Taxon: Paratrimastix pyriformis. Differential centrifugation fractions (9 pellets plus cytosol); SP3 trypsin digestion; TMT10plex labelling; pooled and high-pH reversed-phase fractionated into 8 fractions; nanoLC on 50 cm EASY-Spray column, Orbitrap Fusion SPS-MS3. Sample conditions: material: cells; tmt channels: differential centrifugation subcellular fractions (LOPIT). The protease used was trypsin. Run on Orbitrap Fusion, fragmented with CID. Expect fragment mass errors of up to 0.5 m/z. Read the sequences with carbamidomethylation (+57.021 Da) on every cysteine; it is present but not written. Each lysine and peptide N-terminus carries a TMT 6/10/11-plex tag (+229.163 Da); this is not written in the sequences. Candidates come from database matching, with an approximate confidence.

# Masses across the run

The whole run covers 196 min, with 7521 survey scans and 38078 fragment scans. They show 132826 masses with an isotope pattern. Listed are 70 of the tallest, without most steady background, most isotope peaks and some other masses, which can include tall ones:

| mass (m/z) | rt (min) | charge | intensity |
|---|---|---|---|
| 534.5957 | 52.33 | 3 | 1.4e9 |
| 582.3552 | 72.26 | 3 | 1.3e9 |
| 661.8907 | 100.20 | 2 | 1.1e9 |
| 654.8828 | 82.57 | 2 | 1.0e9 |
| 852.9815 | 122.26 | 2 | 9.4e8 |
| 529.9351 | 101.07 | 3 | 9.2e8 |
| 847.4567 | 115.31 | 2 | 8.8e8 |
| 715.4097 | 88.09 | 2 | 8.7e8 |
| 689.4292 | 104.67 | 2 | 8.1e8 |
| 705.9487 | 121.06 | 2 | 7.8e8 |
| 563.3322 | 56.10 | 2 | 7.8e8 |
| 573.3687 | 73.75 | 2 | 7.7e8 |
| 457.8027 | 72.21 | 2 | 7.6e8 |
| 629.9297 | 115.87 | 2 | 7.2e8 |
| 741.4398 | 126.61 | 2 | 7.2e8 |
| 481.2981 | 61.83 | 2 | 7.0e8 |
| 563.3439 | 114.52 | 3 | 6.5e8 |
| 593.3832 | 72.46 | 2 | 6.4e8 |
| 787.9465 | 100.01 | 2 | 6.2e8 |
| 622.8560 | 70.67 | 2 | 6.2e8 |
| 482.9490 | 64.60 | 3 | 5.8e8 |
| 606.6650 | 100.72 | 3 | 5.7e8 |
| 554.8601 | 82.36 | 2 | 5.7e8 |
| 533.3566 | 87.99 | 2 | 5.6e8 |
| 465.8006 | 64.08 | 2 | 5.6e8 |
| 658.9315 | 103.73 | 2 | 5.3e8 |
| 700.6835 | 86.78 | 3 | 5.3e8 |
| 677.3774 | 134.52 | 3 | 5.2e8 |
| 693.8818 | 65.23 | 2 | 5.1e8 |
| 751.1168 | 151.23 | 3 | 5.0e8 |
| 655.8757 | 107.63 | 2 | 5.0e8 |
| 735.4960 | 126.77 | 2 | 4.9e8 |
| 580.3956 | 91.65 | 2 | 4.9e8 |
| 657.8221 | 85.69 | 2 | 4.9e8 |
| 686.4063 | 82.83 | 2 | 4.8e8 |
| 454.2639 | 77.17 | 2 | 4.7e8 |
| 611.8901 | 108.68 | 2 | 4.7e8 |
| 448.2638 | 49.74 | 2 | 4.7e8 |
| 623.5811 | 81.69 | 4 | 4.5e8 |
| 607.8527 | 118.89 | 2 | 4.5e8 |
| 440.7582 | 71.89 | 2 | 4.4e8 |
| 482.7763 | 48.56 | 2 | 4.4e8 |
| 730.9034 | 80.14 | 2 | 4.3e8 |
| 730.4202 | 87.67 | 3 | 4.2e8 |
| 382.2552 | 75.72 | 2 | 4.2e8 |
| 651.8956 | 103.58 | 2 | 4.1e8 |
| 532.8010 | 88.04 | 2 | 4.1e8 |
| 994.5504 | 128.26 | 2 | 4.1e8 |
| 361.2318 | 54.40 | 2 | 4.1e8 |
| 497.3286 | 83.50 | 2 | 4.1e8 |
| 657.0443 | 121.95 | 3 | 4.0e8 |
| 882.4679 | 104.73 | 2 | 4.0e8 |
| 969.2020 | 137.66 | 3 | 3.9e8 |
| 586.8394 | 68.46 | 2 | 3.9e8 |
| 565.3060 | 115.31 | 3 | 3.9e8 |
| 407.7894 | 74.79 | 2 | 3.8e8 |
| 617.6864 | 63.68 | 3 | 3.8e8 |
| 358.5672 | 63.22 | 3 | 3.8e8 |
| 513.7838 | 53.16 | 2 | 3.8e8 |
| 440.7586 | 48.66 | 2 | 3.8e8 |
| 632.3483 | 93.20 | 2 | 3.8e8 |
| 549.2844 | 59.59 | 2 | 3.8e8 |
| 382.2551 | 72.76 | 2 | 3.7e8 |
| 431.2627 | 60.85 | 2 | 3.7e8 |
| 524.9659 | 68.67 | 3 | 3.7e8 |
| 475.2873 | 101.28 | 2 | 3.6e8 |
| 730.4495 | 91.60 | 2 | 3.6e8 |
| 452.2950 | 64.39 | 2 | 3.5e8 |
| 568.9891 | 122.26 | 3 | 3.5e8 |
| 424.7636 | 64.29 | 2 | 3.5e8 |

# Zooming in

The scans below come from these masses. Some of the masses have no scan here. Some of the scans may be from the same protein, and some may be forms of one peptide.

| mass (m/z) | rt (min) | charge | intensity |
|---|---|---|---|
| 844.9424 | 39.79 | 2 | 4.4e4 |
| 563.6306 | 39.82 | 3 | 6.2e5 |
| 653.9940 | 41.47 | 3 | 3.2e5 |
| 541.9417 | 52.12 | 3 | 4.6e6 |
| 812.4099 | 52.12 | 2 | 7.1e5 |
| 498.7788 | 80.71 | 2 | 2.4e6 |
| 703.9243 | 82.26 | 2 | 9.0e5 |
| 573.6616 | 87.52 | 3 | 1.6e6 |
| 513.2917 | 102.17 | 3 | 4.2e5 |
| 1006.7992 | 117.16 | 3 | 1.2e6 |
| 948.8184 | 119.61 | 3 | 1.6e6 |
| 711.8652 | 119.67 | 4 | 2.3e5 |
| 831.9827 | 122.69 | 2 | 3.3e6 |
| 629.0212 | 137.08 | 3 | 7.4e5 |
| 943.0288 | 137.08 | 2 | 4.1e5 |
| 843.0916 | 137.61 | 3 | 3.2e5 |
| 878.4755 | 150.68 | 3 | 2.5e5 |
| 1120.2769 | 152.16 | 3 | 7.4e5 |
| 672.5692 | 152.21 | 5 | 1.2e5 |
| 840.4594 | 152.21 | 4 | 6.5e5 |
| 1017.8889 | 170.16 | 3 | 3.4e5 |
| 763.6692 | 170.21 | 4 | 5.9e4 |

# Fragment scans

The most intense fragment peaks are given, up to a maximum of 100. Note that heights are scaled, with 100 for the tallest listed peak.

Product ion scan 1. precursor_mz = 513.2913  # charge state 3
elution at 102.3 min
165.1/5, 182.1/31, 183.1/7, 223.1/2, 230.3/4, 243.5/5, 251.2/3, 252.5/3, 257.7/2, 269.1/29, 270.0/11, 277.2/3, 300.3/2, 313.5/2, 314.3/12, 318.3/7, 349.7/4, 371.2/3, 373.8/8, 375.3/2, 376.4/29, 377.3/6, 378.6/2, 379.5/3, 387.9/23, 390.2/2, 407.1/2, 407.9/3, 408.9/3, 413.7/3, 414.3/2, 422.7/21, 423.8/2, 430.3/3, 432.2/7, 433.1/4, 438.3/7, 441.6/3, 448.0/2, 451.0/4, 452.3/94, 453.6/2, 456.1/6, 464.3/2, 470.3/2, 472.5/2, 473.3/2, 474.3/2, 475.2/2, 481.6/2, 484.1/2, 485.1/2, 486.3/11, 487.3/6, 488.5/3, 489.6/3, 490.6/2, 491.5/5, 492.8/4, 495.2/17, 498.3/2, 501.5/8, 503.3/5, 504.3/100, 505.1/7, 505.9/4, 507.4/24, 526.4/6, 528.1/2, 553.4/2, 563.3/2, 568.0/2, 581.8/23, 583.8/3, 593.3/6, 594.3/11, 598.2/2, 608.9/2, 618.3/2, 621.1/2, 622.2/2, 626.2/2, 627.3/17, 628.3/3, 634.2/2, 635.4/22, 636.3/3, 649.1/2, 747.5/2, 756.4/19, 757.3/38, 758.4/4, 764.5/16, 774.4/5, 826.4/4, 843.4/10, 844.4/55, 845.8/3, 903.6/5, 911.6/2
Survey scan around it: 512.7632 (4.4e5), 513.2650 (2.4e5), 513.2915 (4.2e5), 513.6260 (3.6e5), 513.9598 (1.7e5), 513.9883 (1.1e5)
Best match: FHLFEMQK, probability 0.99
Peak labels: 376.4 is y_1+; 504.3 is y_2+; 635.4 is y_3+; 764.5 is y_4+; 911.6 is y_5+; 627.3 is b_3+; 314.3 is b_3++; 774.4 is b_4+; 387.9 is b_4++; 903.6 is b_5+; 452.3 is b_5++; 373.8 is y_4-H2O++; 756.4 is b_4-H2O+; 486.3 is a_2+ or y_2-H2O+; 581.8 is b_7++ or y_7++; 507.4 is precursor-H2O+++; 505.1 is y_2+ M+1; 628.3 is b_3+ M+1; 636.3 is y_3+ M+1

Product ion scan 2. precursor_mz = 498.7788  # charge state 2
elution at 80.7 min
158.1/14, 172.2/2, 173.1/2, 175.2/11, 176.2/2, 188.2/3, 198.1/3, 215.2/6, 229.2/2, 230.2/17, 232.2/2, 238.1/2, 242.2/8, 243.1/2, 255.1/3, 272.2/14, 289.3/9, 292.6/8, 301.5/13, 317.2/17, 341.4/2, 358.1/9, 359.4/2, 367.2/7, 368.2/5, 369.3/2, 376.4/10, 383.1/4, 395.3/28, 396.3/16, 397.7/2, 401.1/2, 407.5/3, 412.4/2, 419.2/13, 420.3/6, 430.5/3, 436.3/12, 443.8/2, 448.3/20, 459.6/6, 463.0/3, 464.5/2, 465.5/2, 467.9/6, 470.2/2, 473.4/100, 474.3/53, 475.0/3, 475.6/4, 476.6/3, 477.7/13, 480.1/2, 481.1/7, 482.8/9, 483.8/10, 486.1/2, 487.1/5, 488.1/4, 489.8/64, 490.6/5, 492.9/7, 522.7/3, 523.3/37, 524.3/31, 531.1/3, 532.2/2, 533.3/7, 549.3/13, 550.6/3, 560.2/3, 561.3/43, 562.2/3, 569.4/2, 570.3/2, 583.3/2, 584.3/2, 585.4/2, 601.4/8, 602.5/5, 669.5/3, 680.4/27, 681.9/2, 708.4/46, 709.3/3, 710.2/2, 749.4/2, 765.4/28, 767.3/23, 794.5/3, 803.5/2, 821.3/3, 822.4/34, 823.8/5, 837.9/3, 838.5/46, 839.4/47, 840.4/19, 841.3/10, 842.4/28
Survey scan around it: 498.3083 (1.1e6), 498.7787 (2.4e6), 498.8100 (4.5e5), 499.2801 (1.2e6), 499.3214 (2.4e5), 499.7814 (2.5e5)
Best match: SMLFGGR, probability 0.99
Peak labels: 175.2 is y_1+; 232.2 is y_2+; 436.3 is y_4+; 549.3 is y_5+; 680.4 is y_6+; 317.2 is b_1+; 448.3 is b_2+; 561.3 is b_3+; 708.4 is b_4+; 765.4 is b_5+; 822.4 is b_6+; 158.1 is y_1-NH3+; 272.2 is y_3-NH3+; 419.2 is y_4-NH3+; 533.3 is a_3+; 794.5 is a_6+; 289.3 is a_1+ or y_3+; 489.8 is precursor-H2O++; 562.2 is b_3+ M+1; 709.3 is b_4+ M+1

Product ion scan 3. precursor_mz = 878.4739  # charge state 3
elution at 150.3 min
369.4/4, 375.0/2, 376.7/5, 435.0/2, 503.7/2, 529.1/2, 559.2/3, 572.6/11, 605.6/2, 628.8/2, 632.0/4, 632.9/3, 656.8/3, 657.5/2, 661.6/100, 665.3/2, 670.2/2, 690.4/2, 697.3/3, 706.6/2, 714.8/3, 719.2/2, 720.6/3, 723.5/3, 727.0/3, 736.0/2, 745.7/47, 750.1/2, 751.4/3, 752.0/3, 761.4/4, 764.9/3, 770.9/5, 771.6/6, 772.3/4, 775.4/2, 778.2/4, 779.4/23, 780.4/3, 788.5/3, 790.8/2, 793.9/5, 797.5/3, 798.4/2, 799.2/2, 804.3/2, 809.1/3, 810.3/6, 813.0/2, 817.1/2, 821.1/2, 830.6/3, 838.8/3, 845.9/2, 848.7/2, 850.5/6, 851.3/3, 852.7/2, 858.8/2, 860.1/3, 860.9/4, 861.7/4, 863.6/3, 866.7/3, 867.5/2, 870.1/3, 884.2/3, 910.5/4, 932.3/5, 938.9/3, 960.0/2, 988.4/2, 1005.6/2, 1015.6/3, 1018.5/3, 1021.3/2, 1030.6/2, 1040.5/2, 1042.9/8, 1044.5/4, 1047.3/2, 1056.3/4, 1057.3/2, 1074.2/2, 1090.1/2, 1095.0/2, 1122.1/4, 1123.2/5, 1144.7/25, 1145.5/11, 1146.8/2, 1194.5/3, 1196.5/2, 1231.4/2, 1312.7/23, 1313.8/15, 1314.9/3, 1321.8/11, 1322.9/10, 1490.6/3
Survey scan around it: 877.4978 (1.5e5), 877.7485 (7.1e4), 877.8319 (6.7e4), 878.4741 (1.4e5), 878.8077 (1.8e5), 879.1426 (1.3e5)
Best match: LTDPDPFEPAPPAPLVTAESLAR, probability 0.90
Peak labels: 1321.8 is y_13+; 661.6 is y_13++; 745.7 is y_15++; 932.3 is y_18++; 559.2 is b_3+; 771.6 is b_5+; 1015.6 is b_7+; 1144.7 is b_8+; 1312.7 is b_10+; 850.5 is b_6-H2O+; 851.3 is b_6-H2O+ M+1; 1145.5 is b_8+ M+1; 1313.8 is b_10+ M+1; 1322.9 is y_13+ M+1

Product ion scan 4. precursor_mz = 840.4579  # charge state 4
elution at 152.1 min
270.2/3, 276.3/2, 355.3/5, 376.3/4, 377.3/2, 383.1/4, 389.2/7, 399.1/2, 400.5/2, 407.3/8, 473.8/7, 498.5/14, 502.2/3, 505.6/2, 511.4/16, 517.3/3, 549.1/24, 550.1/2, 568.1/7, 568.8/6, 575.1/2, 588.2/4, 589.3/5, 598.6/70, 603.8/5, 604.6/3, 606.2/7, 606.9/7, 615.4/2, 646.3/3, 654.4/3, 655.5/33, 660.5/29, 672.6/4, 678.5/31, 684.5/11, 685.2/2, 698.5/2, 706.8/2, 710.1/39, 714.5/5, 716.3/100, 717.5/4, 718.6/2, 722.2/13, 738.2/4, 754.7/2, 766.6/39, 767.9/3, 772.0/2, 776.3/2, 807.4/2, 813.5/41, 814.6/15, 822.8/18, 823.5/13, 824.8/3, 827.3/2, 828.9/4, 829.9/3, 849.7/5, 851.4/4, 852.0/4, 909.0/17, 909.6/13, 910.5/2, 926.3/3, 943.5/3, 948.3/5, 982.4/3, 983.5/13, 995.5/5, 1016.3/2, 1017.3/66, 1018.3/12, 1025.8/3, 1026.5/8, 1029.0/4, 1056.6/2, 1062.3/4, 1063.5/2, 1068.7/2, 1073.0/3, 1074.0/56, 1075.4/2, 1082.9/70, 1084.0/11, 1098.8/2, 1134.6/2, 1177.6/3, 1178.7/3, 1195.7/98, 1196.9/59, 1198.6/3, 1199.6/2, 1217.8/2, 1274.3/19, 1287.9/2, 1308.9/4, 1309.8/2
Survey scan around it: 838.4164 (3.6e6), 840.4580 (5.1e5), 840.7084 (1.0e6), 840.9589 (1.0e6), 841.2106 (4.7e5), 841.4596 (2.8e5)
Best match: VAHACLNPGGIVILGDFSIPDGLPQAQLTR, probability 0.99
Peak labels: 389.2 is y_3+; 517.3 is y_4+; 588.2 is y_5+; 716.3 is y_6+; 813.5 is y_7+; 407.3 is y_7++; 983.5 is y_9+; 1195.7 is y_11+; 598.6 is y_11++; 1308.9 is y_12+; 995.5 is b_7+; 498.5 is b_7++; 660.5 is b_11++; 710.1 is b_12++; 766.6 is b_13++; 822.8 is b_14++; 909.0 is b_16++; 1026.5 is b_18++; 1082.9 is b_19++; 1177.6 is y_11-H2O+; 1017.3 is b_18-H2O++; 814.6 is y_7+ M+1; 1196.9 is y_11+ M+1; 1309.8 is y_12+ M+1

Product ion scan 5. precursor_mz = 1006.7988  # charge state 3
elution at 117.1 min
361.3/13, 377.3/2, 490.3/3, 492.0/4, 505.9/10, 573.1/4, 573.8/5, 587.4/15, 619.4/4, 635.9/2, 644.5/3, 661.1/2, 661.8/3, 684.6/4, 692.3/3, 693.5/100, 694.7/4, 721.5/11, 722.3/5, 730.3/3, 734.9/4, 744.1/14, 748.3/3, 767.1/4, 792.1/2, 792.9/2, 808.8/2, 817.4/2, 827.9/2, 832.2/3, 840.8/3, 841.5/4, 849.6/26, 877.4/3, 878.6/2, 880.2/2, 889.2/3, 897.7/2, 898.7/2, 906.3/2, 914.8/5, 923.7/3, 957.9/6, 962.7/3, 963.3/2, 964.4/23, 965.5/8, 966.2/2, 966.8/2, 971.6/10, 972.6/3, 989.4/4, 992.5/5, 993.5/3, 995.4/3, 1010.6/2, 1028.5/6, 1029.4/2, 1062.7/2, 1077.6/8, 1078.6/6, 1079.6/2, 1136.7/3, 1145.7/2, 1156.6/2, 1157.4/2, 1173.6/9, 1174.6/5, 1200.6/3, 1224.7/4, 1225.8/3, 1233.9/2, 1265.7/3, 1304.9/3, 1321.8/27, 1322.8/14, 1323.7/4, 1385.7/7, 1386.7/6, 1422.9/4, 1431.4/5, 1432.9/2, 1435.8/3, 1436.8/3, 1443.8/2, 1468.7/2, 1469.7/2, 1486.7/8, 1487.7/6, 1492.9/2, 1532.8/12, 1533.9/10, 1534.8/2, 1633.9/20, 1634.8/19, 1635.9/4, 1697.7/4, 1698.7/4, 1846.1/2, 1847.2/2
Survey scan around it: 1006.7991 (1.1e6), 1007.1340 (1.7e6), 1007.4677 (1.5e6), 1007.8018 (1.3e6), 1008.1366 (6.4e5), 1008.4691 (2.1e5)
Best match: GRYDCEYPDTPNPFISEEELAMR, probability 0.99
Peak labels: 377.3 is y_3+; 490.3 is y_4+; 619.4 is y_5+; 964.4 is y_8+; 1077.6 is y_9+; 1224.7 is y_10+; 1435.8 is y_12+; 1532.8 is y_13+; 767.1 is y_13++; 1633.9 is y_14+; 1846.1 is y_16+; 923.7 is y_16++; 721.5 is b_4+; 361.3 is b_4++; 505.9 is b_6++; 1173.6 is b_7+; 587.4 is b_7++; 635.9 is b_8++; 1385.7 is b_9+; 1486.7 is b_10+; 744.1 is b_10++; 849.6 is b_12++; 971.6 is b_14++; 1200.6 is b_18++; 1422.9 is b_22++; 992.5 is b_6-H2O+; 1468.7 is b_10-H2O+; 693.5 is b_9++ or a_4+; 1321.8 is b_20++ or y_11+; 722.3 is b_4+ M+1; 965.5 is y_8+ M+1; 1078.6 is y_9+ M+1; 1174.6 is b_7+ M+1; 1225.8 is y_10+ M+1; 1386.7 is b_9+ M+1; 1436.8 is y_12+ M+1; 1487.7 is b_10+ M+1; 1533.9 is y_13+ M+1; 1634.8 is y_14+ M+1; 1847.2 is y_16+ M+1

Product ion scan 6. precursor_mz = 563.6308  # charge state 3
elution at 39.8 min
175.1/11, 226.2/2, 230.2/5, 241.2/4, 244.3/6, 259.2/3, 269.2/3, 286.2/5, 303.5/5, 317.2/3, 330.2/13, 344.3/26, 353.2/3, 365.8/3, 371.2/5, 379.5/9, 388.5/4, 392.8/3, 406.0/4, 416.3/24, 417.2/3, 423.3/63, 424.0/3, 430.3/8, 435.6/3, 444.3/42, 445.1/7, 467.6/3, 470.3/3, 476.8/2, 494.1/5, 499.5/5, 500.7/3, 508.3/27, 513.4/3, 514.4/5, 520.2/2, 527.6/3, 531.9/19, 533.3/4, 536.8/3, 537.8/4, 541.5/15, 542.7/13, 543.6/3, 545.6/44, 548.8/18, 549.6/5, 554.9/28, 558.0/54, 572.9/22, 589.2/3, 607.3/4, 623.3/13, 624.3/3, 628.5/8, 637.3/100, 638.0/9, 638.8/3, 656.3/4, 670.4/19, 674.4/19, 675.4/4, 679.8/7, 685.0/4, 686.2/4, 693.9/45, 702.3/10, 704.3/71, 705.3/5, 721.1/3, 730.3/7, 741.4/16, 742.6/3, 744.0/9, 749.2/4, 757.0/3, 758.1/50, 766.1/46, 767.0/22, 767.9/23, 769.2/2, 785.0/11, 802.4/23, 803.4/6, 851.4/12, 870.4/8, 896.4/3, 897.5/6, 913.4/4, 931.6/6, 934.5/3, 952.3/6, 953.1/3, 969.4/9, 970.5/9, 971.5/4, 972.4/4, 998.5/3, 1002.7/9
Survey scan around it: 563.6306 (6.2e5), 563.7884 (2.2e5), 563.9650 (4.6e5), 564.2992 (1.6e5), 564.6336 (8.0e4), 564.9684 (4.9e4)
Best match: TRAEAEQEELQR, probability 0.99
Peak labels: 175.1 is y_1+; 416.3 is y_3+; 545.6 is y_4+; 674.4 is y_5+; 802.4 is y_6+; 931.6 is y_7+; 1002.7 is y_8+; 344.3 is b_4++; 444.3 is b_6++; 508.3 is b_7++; 572.9 is b_8++; 637.3 is b_9++; 693.9 is b_10++; 758.1 is b_11++; 670.4 is b_4-NH3+; 741.4 is b_5-NH3+; 628.5 is b_9-H2O++; 558.0 is precursor-H2O+++; 417.2 is y_3+ M+1; 675.4 is y_5+ M+1; 803.4 is y_6+ M+1

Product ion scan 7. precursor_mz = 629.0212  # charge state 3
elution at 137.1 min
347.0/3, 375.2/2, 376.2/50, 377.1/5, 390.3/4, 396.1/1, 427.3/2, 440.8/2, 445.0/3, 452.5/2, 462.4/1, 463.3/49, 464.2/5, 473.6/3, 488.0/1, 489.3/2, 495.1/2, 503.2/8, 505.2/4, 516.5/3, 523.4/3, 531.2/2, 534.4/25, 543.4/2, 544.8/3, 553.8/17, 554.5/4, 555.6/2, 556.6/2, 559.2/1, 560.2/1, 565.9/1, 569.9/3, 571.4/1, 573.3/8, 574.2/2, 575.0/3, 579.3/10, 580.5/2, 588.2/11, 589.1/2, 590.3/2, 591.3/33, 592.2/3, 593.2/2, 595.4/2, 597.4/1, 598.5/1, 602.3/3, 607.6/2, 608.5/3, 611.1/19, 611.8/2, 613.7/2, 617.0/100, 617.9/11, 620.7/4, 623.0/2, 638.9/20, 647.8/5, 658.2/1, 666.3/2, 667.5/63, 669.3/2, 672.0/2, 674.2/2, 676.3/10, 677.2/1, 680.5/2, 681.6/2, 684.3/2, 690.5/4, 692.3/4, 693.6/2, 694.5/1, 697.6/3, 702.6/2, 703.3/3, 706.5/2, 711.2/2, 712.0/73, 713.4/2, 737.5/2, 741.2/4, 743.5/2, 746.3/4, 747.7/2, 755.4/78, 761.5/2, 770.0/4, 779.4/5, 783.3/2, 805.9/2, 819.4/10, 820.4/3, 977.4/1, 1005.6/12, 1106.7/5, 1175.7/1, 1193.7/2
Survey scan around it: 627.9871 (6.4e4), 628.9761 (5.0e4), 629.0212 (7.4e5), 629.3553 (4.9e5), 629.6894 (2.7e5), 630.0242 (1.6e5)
Best match: LSLFEWTSTGASK, probability 0.99
Peak labels: 376.2 is y_1+; 463.3 is y_2+; 534.4 is y_3+; 591.3 is y_4+; 692.3 is y_5+; 779.4 is y_6+; 390.3 is y_6++; 440.8 is y_7++; 672.0 is y_10++; 690.5 is b_4+; 819.4 is b_5+; 1005.6 is b_6+; 1106.7 is b_7+; 553.8 is b_7++; 1193.7 is b_8+; 647.8 is b_9++; 676.3 is b_10++; 712.0 is b_11++; 755.4 is b_12++; 573.3 is y_4-H2O+; 588.2 is b_8-H2O++; 638.9 is b_9-H2O++; 667.5 is b_10-H2O++; 377.1 is y_1+ M+1; 464.2 is y_2+ M+1; 574.2 is y_4-H2O+ M+1; 592.2 is y_4+ M+1; 820.4 is b_5+ M+1

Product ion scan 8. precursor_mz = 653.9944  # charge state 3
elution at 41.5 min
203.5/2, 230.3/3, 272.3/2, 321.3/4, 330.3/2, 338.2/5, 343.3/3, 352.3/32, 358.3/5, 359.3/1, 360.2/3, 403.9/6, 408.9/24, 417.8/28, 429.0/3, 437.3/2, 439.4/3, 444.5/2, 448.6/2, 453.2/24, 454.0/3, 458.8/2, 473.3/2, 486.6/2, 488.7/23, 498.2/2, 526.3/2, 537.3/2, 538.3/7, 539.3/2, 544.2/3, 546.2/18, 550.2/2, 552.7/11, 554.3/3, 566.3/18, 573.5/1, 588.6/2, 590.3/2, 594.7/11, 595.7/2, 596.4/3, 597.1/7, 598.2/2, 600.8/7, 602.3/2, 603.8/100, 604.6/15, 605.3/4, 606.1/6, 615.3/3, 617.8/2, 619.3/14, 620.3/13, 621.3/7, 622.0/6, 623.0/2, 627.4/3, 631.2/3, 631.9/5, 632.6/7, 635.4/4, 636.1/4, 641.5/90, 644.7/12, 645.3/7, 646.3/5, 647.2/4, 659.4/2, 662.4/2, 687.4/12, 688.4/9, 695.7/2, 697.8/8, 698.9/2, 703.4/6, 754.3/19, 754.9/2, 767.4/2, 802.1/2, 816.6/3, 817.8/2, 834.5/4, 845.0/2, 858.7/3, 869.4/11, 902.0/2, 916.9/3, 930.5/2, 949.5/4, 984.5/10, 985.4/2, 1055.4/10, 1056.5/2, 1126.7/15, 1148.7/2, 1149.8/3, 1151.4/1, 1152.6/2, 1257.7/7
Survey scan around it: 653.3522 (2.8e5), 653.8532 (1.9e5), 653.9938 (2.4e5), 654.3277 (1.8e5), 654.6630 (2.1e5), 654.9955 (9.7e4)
Best match: QAHHMAADDIPASNPR, probability 0.99
Peak labels: 544.2 is y_5+; 641.5 is y_6+; 754.3 is y_7+; 869.4 is y_8+; 984.5 is y_9+; 1055.4 is y_10+; 1126.7 is y_11+; 697.8 is y_13++; 358.3 is b_1+; 566.3 is b_3+; 703.4 is b_4+; 352.3 is b_4++; 834.5 is b_5+; 417.8 is b_5++; 453.2 is b_6++; 488.7 is b_7++; 546.2 is b_8++; 603.8 is b_9++; 594.7 is b_9-H2O++; 538.3 is a_3+; 359.3 is b_1+ M+1; 985.4 is y_9+ M+1; 1056.5 is y_10+ M+1

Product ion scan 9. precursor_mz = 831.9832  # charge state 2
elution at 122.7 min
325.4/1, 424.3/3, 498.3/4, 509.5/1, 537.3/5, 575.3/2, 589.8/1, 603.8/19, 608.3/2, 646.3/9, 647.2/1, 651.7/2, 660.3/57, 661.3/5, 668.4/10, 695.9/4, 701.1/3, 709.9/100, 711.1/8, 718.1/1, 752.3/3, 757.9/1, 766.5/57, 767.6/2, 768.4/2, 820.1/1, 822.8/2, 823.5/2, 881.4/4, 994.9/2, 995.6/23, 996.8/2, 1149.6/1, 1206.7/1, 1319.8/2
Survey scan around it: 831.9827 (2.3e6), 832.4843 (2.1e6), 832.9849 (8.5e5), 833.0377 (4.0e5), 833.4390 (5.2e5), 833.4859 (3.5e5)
Compared with scan 4, this peptide measures about 1695.85 Da lighter. Recurring here: scan 4's b_7+, b_7++, b_11++, b_12++ and b_13++.
Best match: VAHACLNPGGIVIL, probability 0.99
Peak labels: 668.4 is y_7+; 537.3 is b_3+; 608.3 is b_4+; 881.4 is b_6+; 995.6 is b_7+; 498.3 is b_7++; 1149.6 is b_9+; 575.3 is b_9++; 603.8 is b_10++; 1319.8 is b_11+; 660.3 is b_11++; 709.9 is b_12++; 766.5 is b_13++; 822.8 is precursor-H2O++; 996.8 is b_7+ M+1

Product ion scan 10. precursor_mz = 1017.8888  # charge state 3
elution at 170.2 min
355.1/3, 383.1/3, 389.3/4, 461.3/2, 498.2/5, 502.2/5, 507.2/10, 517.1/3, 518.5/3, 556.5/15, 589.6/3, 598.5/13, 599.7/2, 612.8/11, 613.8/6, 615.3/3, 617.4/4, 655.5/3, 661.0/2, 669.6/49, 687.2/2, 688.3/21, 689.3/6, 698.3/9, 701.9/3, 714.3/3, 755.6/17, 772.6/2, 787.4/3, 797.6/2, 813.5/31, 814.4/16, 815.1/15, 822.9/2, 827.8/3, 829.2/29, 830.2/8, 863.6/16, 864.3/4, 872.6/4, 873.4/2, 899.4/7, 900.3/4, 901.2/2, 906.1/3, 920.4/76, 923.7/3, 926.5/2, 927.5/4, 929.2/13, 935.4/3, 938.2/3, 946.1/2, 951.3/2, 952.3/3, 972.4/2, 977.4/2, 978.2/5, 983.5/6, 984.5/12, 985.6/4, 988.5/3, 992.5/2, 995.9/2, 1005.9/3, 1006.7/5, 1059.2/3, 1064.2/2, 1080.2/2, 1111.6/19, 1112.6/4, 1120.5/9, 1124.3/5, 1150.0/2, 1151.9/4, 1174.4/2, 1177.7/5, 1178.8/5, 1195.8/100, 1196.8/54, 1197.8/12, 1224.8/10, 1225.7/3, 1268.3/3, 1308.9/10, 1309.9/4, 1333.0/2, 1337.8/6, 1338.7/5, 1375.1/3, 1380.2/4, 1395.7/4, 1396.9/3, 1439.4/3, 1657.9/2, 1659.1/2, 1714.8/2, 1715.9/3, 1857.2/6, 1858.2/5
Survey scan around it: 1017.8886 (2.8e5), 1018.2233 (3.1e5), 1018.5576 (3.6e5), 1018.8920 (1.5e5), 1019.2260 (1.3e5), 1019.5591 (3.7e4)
Compared with scan 4, this peptide measures about 307.16 Da lighter. The peaks in common include scan 4's y_3+, y_7+, y_11+, y_11++ and y_12+. Shifted by that mass, divided by the ion's charge: that scan's b_7+ to 688.3 (b_4+ here), b_11++ to 507.2 (b_8++ here), b_13++ to 612.8 (b_10++ here), b_14++ to 669.6 (b_11++ here), b_16++ to 755.6 (b_13++ here).
Best match: ACLNPGGIVILGDFSIPDGLPQAQLTR, probability 0.99
Peak labels: 389.3 is y_3+; 813.5 is y_7+; 926.5 is y_8+; 1195.8 is y_11+; 598.5 is y_11++; 1308.9 is y_12+; 1395.7 is y_13+; 1657.9 is y_15+; 1714.8 is y_16+; 461.3 is b_2+; 688.3 is b_4+; 899.4 is b_7+; 507.2 is b_8++; 1111.6 is b_9+; 1224.8 is b_10+; 612.8 is b_10++; 1337.8 is b_11+; 669.6 is b_11++; 755.6 is b_13++; 829.2 is b_14++; 872.6 is b_15++; 1857.2 is b_16+; 929.2 is b_16++; 1120.5 is b_20++; 1268.3 is b_23++; 1439.4 is b_26++; 1177.7 is y_11-H2O+; 863.6 is b_15-H2O++; 920.4 is b_16-H2O++; 984.5 is a_8+; 556.5 is b_3-H2O+ or b_9++; 689.3 is b_4+ M+1; 814.4 is y_7+ M+1; 900.3 is b_7+ M+1; 1112.6 is b_9+ M+1; 1196.8 is y_11+ M+1; 1225.7 is b_10+ M+1; 1309.9 is y_12+ M+1; 1338.7 is b_11+ M+1; 1396.9 is y_13+ M+1; 1858.2 is b_16+ M+1

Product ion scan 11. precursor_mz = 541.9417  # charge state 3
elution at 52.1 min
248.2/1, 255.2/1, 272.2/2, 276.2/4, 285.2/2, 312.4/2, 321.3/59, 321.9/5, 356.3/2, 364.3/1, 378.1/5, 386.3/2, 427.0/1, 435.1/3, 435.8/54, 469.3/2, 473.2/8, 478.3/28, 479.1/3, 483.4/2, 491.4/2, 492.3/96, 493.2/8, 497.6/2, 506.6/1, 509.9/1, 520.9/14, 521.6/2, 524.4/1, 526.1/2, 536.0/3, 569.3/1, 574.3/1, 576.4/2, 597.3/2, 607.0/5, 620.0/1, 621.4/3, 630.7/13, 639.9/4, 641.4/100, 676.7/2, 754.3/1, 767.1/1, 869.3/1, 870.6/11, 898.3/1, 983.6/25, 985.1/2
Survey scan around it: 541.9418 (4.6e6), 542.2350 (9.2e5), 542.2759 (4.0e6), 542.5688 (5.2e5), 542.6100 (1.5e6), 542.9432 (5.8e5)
Best match: HMAADDIPASNPR, probability 0.99
Peak labels: 272.2 is y_2+; 473.2 is y_4+; 641.4 is y_6+; 321.3 is y_6++; 870.6 is b_6+; 983.6 is b_7+; 492.3 is b_7++; 576.4 is b_9++

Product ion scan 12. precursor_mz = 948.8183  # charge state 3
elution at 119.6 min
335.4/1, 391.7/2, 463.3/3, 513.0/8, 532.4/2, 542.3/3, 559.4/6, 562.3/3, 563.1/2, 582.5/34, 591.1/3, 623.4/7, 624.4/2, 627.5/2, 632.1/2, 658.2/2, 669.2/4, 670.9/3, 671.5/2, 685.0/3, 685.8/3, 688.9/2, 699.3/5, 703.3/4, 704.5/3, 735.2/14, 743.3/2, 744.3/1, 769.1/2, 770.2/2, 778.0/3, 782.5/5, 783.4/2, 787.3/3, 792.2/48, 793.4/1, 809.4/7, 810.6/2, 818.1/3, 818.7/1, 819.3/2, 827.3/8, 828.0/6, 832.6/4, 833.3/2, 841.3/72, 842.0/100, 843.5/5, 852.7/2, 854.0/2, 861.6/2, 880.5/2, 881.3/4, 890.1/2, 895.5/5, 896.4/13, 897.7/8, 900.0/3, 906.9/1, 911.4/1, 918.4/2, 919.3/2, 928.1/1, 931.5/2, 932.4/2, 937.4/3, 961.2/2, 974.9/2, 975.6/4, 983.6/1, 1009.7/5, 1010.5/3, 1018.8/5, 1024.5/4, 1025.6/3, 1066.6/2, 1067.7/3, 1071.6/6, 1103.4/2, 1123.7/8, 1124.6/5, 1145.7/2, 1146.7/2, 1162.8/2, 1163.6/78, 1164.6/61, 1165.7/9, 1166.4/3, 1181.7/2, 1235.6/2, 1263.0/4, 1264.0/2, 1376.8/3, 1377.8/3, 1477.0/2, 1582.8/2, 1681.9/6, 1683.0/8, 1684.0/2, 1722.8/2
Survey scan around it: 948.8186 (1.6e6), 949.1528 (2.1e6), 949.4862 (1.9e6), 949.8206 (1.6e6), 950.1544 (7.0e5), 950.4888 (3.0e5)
Best match: NGMHIIEVGCGANVPGLSWCSK, probability 0.99
Peak labels: 463.3 is y_2+; 623.4 is y_3+; 809.4 is y_4+; 896.4 is y_5+; 1066.6 is y_7+; 1163.6 is y_8+; 582.5 is y_8++; 1376.8 is y_10+; 861.6 is y_14++; 532.4 is b_3+; 782.5 is b_5+; 895.5 is b_6+; 1024.5 is b_7+; 1123.7 is b_8+; 670.9 is b_10++; 699.3 is b_11++; 735.2 is b_12++; 1582.8 is b_13+; 792.2 is b_13++; 1681.9 is b_14+; 841.3 is b_14++; 890.1 is b_15++; 624.4 is y_3+ M+1; 783.4 is b_5+ M+1; 1025.6 is b_7+ M+1; 1124.6 is b_8+ M+1; 1164.6 is y_8+ M+1; 1377.8 is y_10+ M+1

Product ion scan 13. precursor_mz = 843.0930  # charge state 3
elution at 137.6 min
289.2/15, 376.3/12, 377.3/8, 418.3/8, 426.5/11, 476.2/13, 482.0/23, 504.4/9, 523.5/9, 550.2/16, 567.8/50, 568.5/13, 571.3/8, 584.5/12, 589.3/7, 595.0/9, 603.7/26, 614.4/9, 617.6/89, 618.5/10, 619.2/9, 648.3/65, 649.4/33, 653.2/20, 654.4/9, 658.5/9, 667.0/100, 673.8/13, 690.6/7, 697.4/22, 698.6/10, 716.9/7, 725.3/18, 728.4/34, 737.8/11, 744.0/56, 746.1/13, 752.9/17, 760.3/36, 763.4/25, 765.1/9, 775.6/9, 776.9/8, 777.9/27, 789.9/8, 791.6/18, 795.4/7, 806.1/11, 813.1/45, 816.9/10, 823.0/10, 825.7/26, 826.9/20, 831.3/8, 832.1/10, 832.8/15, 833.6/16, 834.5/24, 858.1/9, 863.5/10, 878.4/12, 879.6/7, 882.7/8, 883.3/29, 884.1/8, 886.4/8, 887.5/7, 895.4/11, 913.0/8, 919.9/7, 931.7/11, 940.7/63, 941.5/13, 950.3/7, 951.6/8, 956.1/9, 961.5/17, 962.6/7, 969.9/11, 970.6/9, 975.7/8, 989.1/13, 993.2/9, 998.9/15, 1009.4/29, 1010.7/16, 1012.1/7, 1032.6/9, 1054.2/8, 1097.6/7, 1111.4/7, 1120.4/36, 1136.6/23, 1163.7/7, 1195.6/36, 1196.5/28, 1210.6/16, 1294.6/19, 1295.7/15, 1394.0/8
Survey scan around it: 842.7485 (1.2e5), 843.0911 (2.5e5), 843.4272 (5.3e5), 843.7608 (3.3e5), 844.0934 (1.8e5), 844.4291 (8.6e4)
Best match: LAVALHQGDVVWMDDPFDNR, probability 0.99
Peak labels: 289.2 is y_2+; 648.3 is y_5+; 763.4 is y_6+; 878.4 is y_7+; 1009.4 is y_8+; 1195.6 is y_9+; 1294.6 is y_10+; 584.5 is b_4+; 834.5 is b_6+; 962.6 is b_7+; 482.0 is b_7++; 567.8 is b_9++; 617.6 is b_10++; 667.0 is b_11++; 760.3 is b_12++; 825.7 is b_13++; 883.3 is b_14++; 940.7 is b_15++; 989.1 is b_16++; 1120.4 is b_18++; 697.4 is y_11++ or b_5+; 649.4 is y_5+ M+1; 879.6 is y_7+ M+1; 1196.5 is y_9+ M+1; 1295.7 is y_10+ M+1

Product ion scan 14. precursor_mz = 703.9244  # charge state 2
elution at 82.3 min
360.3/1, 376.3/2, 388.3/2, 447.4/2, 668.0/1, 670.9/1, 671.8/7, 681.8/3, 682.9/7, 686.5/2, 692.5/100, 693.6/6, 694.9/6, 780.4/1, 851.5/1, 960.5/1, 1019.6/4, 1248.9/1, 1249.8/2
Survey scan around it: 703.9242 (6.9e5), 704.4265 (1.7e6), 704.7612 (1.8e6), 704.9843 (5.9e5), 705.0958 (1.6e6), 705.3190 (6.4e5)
Best match: GTPAASFVAK, probability 0.90
Peak labels: 376.3 is y_1+; 447.4 is y_2+; 1019.6 is y_8+; 388.3 is b_2+; 960.5 is b_8+; 360.3 is a_2+; 686.5 is a_6+; 694.9 is precursor-H2O++

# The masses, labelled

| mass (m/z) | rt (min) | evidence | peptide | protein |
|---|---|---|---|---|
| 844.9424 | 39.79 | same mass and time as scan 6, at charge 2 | TRAEAEQEELQR | Man1/Src1-like C-terminal domain-containing protein (A0ABQ8UGJ0) |
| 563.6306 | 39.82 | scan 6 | TRAEAEQEELQR | Man1/Src1-like C-terminal domain-containing protein (A0ABQ8UGJ0) |
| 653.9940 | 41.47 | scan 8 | QAHHMAADDIPASNPR | Uncharacterized protein (A0ABQ8UQP4) |
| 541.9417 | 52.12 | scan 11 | HMAADDIPASNPR | Uncharacterized protein (A0ABQ8UQP4) |
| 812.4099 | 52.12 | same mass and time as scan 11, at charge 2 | HMAADDIPASNPR | Uncharacterized protein (A0ABQ8UQP4) |
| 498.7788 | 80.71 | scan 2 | SMLFGGR | Man1/Src1-like C-terminal domain-containing protein (A0ABQ8UGJ0) |
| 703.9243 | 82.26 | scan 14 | GTPAASFVAK | Man1/Src1-like C-terminal domain-containing protein (A0ABQ8UGJ0) |
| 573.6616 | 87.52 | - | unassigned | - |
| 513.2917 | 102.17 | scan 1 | FHLFEMQK | Transcription initiation factor TFIIE subunit alpha (A0ABQ8UR18) |
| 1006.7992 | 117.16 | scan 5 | GRYDCEYPDTPNPFISEEELAMR | Man1/Src1-like C-terminal domain-containing protein (A0ABQ8UGJ0) |
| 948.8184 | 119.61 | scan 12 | NGMHIIEVGCGANVPGLSWCSK | Uncharacterized protein (A0ABQ8UQP4) |
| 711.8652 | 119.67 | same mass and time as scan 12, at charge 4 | NGMHIIEVGCGANVPGLSWCSK | Uncharacterized protein (A0ABQ8UQP4) |
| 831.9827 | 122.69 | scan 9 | VAHACLNPGGIVIL | Uncharacterized protein (A0ABQ8UQP4) |
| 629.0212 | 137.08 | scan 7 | LSLFEWTSTGASK | Transducin family protein (A0ABQ8U7Q8) |
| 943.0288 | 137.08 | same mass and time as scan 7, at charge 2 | LSLFEWTSTGASK | Transducin family protein (A0ABQ8U7Q8) |
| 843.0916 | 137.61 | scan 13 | LAVALHQGDVVWMDDPFDNR | Transducin family protein (A0ABQ8U7Q8) |
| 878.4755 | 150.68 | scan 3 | LTDPDPFEPAPPAPLVTAESLAR | Transcription initiation factor TFIIE subunit alpha (A0ABQ8UR18) |
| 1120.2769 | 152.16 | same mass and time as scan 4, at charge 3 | VAHACLNPGGIVILGDFSIPDGLPQAQLTR | Uncharacterized protein (A0ABQ8UQP4) |
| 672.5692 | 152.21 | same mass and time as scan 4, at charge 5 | VAHACLNPGGIVILGDFSIPDGLPQAQLTR | Uncharacterized protein (A0ABQ8UQP4) |
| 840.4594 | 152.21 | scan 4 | VAHACLNPGGIVILGDFSIPDGLPQAQLTR | Uncharacterized protein (A0ABQ8UQP4) |
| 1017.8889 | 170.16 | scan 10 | ACLNPGGIVILGDFSIPDGLPQAQLTR | Uncharacterized protein (A0ABQ8UQP4) |
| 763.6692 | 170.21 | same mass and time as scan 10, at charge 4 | ACLNPGGIVILGDFSIPDGLPQAQLTR | Uncharacterized protein (A0ABQ8UQP4) |

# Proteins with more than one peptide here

- Scans 1 and 3: 2 peptides of Transcription initiation factor TFIIE subunit alpha (PAPYR_2735, A0ABQ8UR18). These scans cover residues 102-109 and 201-223 of its 868 residues.
- Scans 2, 5, 6 and 14: 4 peptides of Man1/Src1-like C-terminal domain-containing protein (PAPYR_8339, A0ABQ8UGJ0). These scans cover residues 547-569, 606-615, 722-728 and 813-824 of its 850 residues.
- Scans 4, 8, 9, 10, 11 and 12: 6 peptides of Uncharacterized protein (PAPYR_5081, A0ABQ8UQP4). These scans cover residues 40-61, 93-108 and 142-171 of its 235 residues.
- Scans 7 and 13: 2 peptides of Transducin family protein (PAPYR_9704, A0ABQ8U7Q8). These scans cover residues 48-60 and 122-141 of its 600 residues.